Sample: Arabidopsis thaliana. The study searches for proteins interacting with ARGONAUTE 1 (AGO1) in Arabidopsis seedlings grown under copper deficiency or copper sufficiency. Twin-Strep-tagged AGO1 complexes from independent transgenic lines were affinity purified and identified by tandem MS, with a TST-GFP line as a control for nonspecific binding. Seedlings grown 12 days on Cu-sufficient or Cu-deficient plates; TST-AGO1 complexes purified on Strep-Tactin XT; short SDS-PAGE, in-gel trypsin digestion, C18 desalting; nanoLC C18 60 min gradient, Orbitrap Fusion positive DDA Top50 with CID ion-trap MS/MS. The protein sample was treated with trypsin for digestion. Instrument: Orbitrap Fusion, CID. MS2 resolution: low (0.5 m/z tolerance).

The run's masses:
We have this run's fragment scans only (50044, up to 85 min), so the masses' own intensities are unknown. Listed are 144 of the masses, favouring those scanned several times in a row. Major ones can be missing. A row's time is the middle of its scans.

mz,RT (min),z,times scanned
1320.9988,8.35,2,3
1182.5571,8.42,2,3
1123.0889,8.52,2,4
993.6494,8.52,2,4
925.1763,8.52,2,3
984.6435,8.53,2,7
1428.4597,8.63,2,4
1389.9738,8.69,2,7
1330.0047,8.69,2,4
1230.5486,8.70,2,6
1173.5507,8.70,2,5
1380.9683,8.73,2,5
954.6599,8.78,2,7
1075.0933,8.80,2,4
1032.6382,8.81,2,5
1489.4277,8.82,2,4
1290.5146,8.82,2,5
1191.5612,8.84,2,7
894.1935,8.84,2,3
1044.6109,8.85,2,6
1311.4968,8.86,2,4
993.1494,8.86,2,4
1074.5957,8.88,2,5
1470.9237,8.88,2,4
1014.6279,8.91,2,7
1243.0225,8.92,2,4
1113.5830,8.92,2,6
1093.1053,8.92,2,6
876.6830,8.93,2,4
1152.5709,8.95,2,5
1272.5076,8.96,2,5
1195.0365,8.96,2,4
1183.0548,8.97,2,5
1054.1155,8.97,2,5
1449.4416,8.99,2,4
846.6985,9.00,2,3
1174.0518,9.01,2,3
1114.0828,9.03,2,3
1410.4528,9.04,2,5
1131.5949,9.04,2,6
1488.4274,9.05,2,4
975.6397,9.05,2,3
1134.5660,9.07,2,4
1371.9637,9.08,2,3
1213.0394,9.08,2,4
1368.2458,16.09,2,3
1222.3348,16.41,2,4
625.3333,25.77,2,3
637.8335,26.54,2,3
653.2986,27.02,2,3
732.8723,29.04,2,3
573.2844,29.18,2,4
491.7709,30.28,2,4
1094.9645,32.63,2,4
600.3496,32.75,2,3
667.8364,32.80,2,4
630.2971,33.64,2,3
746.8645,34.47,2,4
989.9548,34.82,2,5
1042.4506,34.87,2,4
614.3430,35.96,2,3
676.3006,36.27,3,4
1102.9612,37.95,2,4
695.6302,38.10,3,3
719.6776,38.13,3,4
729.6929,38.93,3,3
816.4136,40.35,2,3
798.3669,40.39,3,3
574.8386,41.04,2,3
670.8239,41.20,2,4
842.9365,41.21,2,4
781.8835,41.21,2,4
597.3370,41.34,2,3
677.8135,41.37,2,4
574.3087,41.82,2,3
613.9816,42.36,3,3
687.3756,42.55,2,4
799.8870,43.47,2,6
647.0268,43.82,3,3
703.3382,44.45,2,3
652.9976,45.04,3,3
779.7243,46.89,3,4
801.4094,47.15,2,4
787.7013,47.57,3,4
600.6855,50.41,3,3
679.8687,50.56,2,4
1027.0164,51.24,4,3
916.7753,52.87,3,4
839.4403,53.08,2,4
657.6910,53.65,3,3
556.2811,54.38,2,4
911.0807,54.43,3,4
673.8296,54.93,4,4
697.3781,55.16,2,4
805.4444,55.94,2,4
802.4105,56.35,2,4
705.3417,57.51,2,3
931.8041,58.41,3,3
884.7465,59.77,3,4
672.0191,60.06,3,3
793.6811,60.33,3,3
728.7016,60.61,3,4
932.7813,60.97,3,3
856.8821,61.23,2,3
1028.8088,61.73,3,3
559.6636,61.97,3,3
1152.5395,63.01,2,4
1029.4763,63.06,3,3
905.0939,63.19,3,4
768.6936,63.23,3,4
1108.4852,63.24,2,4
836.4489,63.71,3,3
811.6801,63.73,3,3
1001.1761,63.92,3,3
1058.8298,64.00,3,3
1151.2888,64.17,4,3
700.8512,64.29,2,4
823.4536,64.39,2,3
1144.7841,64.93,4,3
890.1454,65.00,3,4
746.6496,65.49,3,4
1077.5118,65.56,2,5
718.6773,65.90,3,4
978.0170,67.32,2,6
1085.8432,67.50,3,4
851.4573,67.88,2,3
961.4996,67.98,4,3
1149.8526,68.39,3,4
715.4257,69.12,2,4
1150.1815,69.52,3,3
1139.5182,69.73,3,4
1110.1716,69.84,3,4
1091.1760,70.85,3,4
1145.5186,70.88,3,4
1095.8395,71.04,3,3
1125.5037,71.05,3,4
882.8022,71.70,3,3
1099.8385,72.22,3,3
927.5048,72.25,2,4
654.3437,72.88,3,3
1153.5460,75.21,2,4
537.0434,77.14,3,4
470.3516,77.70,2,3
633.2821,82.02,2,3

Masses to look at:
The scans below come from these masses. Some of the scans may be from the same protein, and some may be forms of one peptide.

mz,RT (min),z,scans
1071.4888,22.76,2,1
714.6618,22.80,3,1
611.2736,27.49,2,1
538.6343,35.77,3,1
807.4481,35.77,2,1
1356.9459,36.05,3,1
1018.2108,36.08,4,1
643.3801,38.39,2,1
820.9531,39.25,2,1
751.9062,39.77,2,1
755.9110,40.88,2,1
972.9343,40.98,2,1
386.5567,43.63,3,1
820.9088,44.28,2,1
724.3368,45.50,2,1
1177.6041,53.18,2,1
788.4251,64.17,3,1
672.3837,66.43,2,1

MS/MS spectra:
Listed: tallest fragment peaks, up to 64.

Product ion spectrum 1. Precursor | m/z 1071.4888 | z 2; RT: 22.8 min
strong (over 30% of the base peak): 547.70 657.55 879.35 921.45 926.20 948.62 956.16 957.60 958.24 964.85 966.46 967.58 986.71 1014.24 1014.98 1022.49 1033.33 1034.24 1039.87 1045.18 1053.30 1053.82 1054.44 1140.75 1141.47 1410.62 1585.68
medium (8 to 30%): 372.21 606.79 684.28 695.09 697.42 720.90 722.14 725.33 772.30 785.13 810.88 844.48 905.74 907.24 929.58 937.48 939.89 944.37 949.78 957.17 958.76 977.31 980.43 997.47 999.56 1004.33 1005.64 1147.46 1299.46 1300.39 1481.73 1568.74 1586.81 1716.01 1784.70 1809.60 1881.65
Explained peaks: y9+ = 879.35; y10+ = 966.46; y11+ = 1053.82; y12+ = 1140.75; y17+ = 1585.68; y20++ = 986.71; y21++ = 1014.98; b8+ = 844.48; b19+ = 1809.60; y16-NH3+ = 1481.73; y17-NH3+ = 1568.74; b7-H2O+ = 697.42; y10+ M+1 = 967.58; y17+ M+1 = 1586.81
Interpretation: LGKEESAESASSSGTGTTEGEK
ID confidence: 90%

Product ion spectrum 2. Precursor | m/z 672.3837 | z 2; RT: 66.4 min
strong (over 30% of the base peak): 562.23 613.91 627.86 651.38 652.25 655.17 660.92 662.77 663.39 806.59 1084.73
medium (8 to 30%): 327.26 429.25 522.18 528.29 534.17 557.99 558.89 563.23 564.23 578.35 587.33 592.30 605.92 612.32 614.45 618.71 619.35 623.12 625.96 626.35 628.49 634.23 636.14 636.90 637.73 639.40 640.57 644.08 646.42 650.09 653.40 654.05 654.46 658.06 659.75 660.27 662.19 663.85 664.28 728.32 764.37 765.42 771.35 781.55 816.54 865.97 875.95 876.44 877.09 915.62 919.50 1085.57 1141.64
Explained peaks: y8+ = 816.54; y9+ = 915.62; b3+ = 429.25; b4+ = 528.29; b9+ = 1084.73; b10+ = 1141.64; b11++ = 627.86; a5+ = 587.33; p-H2O++ = 663.39; b9+ M+1 = 1085.57
Interpretation: LWEVSEKLVGLA
ID confidence: 85%
Other candidates: something unlisted (15%)

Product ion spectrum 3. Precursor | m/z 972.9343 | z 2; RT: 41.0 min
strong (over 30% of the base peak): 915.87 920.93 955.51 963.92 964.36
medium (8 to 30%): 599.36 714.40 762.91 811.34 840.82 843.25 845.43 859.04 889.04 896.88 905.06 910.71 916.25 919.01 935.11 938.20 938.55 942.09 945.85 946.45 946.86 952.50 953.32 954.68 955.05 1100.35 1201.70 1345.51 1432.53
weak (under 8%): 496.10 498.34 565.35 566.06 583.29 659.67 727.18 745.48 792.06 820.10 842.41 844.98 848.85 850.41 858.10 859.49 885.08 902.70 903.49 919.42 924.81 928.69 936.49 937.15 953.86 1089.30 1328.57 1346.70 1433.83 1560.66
Explained peaks: y4+ = 498.34; y5+ = 599.36; y6+ = 714.40; y7+ = 842.41; y10+ = 1201.70; y12+ = 1345.51; y13+ = 1432.53; y14+ = 1560.66; y15++ = 844.98; b8+ = 845.43; b5-NH3+ = 583.29; a9+ = 946.45; p-H2O++ = 963.92
Interpretation: QQQQSGSTEEQDTFFGK
ID confidence: 99%

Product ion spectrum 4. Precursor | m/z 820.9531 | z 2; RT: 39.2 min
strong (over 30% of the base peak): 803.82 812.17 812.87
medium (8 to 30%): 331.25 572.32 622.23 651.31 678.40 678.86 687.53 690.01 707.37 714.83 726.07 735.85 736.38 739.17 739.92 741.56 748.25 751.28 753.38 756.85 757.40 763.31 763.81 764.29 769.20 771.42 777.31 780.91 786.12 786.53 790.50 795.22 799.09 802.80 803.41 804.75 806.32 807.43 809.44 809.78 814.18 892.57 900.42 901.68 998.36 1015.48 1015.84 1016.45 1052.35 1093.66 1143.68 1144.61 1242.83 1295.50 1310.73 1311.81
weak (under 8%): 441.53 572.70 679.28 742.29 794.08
Explained peaks: y3+ = 331.25; y7+ = 771.42; y8+ = 900.42; y9+ = 1015.48; y10+ = 1143.68; y10++ = 572.32; y11+ = 1242.83; y12++ = 678.40; b7+ = 741.56; b12+ = 1310.73; p-H2O++ = 812.17; p-NH3++ = 812.87
Interpretation: GLDIVKDELRGNPSK
ID confidence: 99%

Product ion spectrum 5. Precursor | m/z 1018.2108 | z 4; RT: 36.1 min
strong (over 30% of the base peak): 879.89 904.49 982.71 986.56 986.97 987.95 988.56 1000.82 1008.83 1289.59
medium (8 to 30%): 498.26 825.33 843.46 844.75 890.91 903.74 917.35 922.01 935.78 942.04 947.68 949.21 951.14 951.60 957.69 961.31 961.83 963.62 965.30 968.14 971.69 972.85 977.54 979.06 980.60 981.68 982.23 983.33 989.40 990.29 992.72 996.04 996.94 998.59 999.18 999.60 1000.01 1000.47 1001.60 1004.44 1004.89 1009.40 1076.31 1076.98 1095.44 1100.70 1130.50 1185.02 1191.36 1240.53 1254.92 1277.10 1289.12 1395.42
Explained peaks: y4+ = 498.26; y20++ = 1130.50; b21++ = 998.59; b25++ = 1254.92; b26+++ = 879.89
Interpretation: LGKEESAESASSSGTGTTEGEKQQQQSGSTEEQDTFFGK with an M+2 precursor
ID confidence: 65%
Other candidates: AQNALAEVQEYTSFLRVLGSYPM(+15.99)DMTPWSMTSTEEA (5%); something unlisted (30%)

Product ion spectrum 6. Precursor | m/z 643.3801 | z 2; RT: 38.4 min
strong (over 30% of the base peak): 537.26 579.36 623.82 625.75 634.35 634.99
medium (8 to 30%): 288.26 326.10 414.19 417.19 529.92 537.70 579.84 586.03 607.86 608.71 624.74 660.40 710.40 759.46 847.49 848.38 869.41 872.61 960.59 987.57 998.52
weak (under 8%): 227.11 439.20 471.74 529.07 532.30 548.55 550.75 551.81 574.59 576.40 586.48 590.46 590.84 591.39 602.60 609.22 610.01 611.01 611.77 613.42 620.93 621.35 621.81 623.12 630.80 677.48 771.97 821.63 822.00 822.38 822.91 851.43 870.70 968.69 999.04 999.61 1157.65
Explained peaks: y2+ = 288.26; y3+ = 417.19; y4+ = 532.30; y5+ = 660.40; y6+ = 759.46; y7+ = 872.61; y8+ = 987.57; y10+ = 1157.65; y10++ = 579.36; b4+ = 414.19; b8+ = 869.41; b9+ = 998.52; b8-H2O+ = 851.43; p-H2O++ = 634.35
Interpretation: KGLDIVKDELR
ID confidence: 99%

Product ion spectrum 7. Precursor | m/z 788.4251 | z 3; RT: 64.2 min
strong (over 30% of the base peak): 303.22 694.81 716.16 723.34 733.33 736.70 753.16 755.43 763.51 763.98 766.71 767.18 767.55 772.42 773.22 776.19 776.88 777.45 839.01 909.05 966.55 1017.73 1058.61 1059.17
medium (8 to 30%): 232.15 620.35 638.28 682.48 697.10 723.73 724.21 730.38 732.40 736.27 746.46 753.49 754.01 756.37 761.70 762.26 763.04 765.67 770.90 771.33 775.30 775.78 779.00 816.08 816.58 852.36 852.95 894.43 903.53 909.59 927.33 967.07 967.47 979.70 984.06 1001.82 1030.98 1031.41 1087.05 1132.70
Explained peaks: y2+ = 303.22; y5+ = 620.35; y6+ = 733.33; y8+ = 979.70; y11++ = 682.48; y12++ = 746.46; y14++ = 852.95; y15++ = 909.05; y16++ = 966.55; y19+++ = 736.70; y20++ = 1132.70; b14++ = 766.71; b15++ = 816.08; b19++ = 1030.98; y20+++ or b8-H2O+ = 755.43
Interpretation: VGSSTDLIVQRVEFVLDSDKR
ID confidence: 99%

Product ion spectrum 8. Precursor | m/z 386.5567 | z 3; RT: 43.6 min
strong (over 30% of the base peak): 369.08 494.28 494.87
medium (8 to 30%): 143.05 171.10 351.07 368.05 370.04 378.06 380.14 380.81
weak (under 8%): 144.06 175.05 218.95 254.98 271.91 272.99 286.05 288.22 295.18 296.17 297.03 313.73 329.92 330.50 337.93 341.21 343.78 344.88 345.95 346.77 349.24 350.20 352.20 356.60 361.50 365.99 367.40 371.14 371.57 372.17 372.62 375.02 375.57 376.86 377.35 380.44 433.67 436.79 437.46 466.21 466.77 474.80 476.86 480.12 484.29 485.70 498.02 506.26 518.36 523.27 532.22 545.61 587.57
Explained peaks: y1+ = 175.05; y4+ = 532.22; y6++ = 380.14; y7++ = 436.79; y8++ = 494.28; b2+ = 171.10; b3+ = 286.05; b6++ = 313.73; a2+ = 143.05
Interpretation: GLDIVKDELR
ID confidence: 99%

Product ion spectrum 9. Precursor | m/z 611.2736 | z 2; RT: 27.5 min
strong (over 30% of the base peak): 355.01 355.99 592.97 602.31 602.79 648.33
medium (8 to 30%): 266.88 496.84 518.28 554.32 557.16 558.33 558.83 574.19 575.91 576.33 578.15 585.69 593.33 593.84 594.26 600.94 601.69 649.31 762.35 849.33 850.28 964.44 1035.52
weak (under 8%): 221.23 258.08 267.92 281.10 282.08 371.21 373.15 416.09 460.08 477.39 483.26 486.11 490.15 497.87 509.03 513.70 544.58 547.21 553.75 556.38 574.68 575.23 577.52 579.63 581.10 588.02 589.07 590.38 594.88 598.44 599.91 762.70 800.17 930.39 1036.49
Explained peaks: y5+ = 648.33; y6+ = 762.35; y7+ = 849.33; y8+ = 964.44; y9+ = 1035.52; y9++ = 518.28; b4+ = 373.15; b5+ = 460.08; b6+ = 574.19; b8+ = 800.17; b4-H2O+ = 355.01; b6-NH3+ = 557.16; b9-NH3+ = 930.39; p-H2O++ = 602.31; y5+ M+1 = 649.31; y9+ M+1 = 1036.49
Interpretation: GEADSNPEFQK
ID confidence: 99%

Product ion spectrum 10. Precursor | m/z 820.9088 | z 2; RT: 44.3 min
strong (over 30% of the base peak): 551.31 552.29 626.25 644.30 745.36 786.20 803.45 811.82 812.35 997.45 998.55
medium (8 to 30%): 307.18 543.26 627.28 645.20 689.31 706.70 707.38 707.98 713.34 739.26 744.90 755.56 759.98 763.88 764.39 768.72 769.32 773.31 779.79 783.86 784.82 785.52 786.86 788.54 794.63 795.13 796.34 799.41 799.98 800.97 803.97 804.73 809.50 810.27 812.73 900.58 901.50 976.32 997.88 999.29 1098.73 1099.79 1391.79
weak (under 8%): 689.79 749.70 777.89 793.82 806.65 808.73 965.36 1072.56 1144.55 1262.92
Explained peaks: y7+ = 803.45; y8+ = 900.58; y9+ = 997.45; y10+ = 1098.73; b4+ = 543.26; b5+ = 644.30; y6-NH3+ = 689.31; y7-H2O+ = 785.52; b5-H2O+ = 626.25; a6+ = 713.34; p-H2O++ = 812.35; b5-H2O+ M+1 = 627.28; b5+ M+1 = 645.20
Interpretation: HLEYTPPPPFTGER
ID confidence: 90%

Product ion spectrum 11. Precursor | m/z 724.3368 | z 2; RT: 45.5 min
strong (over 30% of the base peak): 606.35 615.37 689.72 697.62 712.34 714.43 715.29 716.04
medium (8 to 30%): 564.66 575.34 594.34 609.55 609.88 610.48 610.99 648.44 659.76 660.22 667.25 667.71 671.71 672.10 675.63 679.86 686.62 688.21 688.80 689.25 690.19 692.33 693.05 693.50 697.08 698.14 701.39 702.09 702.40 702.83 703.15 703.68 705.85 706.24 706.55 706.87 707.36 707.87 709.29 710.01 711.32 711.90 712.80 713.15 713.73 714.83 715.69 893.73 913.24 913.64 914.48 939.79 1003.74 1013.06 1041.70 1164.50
Explained peaks: y5+ = 693.50; y7+ = 913.24; y10++ = 615.37; b10+ = 1164.50; p-H2O++ = 715.29
Interpretation: AFTSQGYFFDHK
ID confidence: 99%

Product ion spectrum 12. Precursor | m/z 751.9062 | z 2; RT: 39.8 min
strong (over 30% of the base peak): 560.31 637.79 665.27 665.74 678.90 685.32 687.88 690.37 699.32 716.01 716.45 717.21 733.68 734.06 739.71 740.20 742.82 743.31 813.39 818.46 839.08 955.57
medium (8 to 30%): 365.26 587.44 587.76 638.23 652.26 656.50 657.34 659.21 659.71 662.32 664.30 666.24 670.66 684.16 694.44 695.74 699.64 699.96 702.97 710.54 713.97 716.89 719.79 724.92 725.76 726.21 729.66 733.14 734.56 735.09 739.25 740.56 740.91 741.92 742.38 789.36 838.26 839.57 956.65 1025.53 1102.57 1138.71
Explained peaks: y3+ = 365.26; y6+ = 690.37; y7+ = 818.46; y8+ = 955.57; y9+ = 1102.57; y10++ = 587.44; b6+ = 685.32; b7+ = 813.39; b10+ = 1138.71; b12++ = 678.90; a6+ = 657.34; p-H2O++ = 742.82; y8+ M+1 = 956.65
Interpretation: LSEAFHKPLDFAK
ID confidence: 99%

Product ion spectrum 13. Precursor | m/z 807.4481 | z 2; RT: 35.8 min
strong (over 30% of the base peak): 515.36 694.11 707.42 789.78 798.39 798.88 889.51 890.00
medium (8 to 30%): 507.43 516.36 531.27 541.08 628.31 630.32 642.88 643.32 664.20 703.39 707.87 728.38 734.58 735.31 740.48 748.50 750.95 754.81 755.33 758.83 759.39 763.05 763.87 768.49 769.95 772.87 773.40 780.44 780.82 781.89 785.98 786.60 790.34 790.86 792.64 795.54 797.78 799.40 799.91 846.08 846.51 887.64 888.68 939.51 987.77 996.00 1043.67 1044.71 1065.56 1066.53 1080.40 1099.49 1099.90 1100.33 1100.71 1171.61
Explained peaks: y4+ = 515.36; y5+ = 630.32; y6+ = 759.39; y7+ = 887.64; y9+ = 1043.67; y10+ = 1171.61; y12++ = 707.42; b6+ = 628.31; b10+ = 1099.49; p-H2O++ = 798.39
Interpretation: AEELQGVKEDLKVR
ID confidence: 99%

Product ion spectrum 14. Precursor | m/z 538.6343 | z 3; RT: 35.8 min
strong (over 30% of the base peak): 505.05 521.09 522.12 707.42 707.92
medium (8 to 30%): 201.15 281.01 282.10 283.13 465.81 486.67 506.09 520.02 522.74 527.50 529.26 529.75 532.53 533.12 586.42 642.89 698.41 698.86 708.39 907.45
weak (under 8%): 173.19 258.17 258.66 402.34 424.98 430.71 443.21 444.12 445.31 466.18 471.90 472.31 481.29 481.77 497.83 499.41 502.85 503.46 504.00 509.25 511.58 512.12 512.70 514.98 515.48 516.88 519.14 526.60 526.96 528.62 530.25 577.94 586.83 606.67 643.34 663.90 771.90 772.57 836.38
Explained peaks: y3+ = 402.34; y4+ = 515.48; y9++ = 522.74; y10++ = 586.42; y11++ = 642.89; y12++ = 707.42; y13++ = 771.90; b2+ = 201.15; b4+ = 443.21; y12-H2O++ = 698.41; a2+ = 173.19
Interpretation: AEELQGVKEDLKVR
ID confidence: 99%

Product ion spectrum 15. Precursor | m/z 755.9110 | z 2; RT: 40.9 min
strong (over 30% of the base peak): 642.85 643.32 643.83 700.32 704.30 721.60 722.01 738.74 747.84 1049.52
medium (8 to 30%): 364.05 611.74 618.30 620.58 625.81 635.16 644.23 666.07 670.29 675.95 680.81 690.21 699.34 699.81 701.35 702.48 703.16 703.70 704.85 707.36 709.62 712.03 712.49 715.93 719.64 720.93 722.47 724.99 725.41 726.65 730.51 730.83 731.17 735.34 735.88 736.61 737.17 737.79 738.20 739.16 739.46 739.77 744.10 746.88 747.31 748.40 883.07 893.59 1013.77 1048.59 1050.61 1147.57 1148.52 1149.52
Explained peaks: y5+ = 618.30; y9+ = 1048.59; y10+ = 1147.57; y11++ = 643.32; b3+ = 364.05; b8+ = 893.59; p-H2O++ = 746.88; p-NH3++ = 747.84
Interpretation: LLHVSEVDIQETK
ID confidence: 90%

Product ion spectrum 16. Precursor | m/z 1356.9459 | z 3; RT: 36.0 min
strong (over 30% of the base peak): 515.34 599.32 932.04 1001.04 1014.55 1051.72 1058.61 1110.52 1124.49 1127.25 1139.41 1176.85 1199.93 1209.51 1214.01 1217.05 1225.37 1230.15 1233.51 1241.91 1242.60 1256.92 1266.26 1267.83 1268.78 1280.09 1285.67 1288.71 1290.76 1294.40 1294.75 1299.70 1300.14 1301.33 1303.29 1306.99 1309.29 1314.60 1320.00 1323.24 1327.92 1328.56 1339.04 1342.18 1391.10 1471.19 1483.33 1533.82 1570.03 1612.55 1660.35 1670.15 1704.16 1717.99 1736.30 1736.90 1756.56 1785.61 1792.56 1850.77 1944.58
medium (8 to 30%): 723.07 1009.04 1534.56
Explained peaks: y5+ = 599.32; y11+ = 1288.71; y29++ = 1533.82; y31++ = 1612.55; y34++ = 1756.56; y37+++ = 1300.14; b28++ = 1391.10; b35++ = 1785.61
Interpretation: LGKEESAESASSSGTGTTEGEKQQQQSGSTEEQDTFFGK with an M+1 precursor
ID confidence: 60%
Other candidates: something unlisted (40%)

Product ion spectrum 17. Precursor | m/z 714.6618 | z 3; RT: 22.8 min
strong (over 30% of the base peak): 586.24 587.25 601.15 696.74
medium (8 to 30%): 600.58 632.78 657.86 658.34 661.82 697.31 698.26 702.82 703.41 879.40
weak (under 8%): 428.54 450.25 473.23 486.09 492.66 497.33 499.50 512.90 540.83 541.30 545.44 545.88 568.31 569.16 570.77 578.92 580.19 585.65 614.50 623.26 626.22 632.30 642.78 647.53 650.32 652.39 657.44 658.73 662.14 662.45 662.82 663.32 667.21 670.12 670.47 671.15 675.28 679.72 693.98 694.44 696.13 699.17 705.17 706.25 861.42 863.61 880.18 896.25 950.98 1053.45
Explained peaks: y9+ = 879.40; y11+ = 1053.45; y20+++ = 658.34; b13++ = 632.78; y7-H2O+ = 703.41; b7-H2O+ = 697.31; b7-H2O+ M+1 = 698.26
Interpretation: LGKEESAESASSSGTGTTEGEK
ID confidence: 60%
Other candidates: something unlisted (40%)

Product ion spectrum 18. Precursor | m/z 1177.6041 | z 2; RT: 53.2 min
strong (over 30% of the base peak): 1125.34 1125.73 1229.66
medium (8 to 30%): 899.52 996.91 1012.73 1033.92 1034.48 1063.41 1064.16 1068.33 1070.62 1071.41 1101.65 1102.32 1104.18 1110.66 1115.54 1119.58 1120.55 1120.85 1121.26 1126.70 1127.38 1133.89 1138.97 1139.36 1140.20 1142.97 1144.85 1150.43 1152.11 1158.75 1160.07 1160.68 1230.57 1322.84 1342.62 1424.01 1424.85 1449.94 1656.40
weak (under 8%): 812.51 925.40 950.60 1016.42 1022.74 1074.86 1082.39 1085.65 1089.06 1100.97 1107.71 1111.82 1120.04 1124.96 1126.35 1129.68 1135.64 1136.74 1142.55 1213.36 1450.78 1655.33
Explained peaks: y11+ = 1229.66; y12+ = 1342.62; y20++ = 1121.26; b7+ = 812.51; b9+ = 1012.73; b10+ = 1125.73; b13+ = 1449.94; y9-NH3+ = 1016.42; y10-NH3+ = 1115.54; b10-H2O+ = 1107.71; y11+ M+1 = 1230.57; b13+ M+1 = 1450.78
Interpretation: LIEGQDRLSLPVQNNNINEST
ID confidence: 90%

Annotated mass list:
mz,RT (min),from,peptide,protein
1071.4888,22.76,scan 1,LGKEESAESASSSGTGTTEGEK,TIM44-2
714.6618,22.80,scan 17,LGKEESAESASSSGTGTTEGEK (uncertain),"TIM44-2, if the peptide is right"
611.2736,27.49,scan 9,GEADSNPEFQK,TIM44-2
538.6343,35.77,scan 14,AEELQGVKEDLKVR,TIM44-2
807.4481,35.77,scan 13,AEELQGVKEDLKVR,TIM44-2
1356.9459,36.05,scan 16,LGKEESAESASSSGTGTTEGEKQQQQSGSTEEQDTFFGK with an M+1 precursor (uncertain),"TIM44-2, if the peptide is right"
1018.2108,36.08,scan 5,LGKEESAESASSSGTGTTEGEKQQQQSGSTEEQDTFFGK with an M+2 precursor (uncertain),"TIM44-2, if the peptide is right"
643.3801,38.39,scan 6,KGLDIVKDELR,TIM44-2
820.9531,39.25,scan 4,GLDIVKDELRGNPSK,TIM44-2
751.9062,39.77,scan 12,LSEAFHKPLDFAK,TIM44-2
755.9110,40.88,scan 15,LLHVSEVDIQETK,TIM44-2
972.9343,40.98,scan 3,QQQQSGSTEEQDTFFGK,TIM44-2
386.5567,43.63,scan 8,GLDIVKDELR,TIM44-2
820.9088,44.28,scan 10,HLEYTPPPPFTGER,TIM44-2
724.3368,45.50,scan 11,AFTSQGYFFDHK,TIM44-2
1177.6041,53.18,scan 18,LIEGQDRLSLPVQNNNINEST,CYP37
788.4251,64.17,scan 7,VGSSTDLIVQRVEFVLDSDKR,RH37
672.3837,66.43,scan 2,LWEVSEKLVGLA,PORC

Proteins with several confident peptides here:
- Scans 1, 3, 4, 6, 8, 9, 10, 11, 12, 13, 14 and 15: 11 peptides of Mitochondrial import inner membrane translocase subunit TIM44-2 (TIM44-2, Q5XF06). These scans cover residues 57-67, 76-89, 136-174, 184-212, 215-228 and 370-394 of its 469 residues. Scans 5, 16 and 17 may belong here too.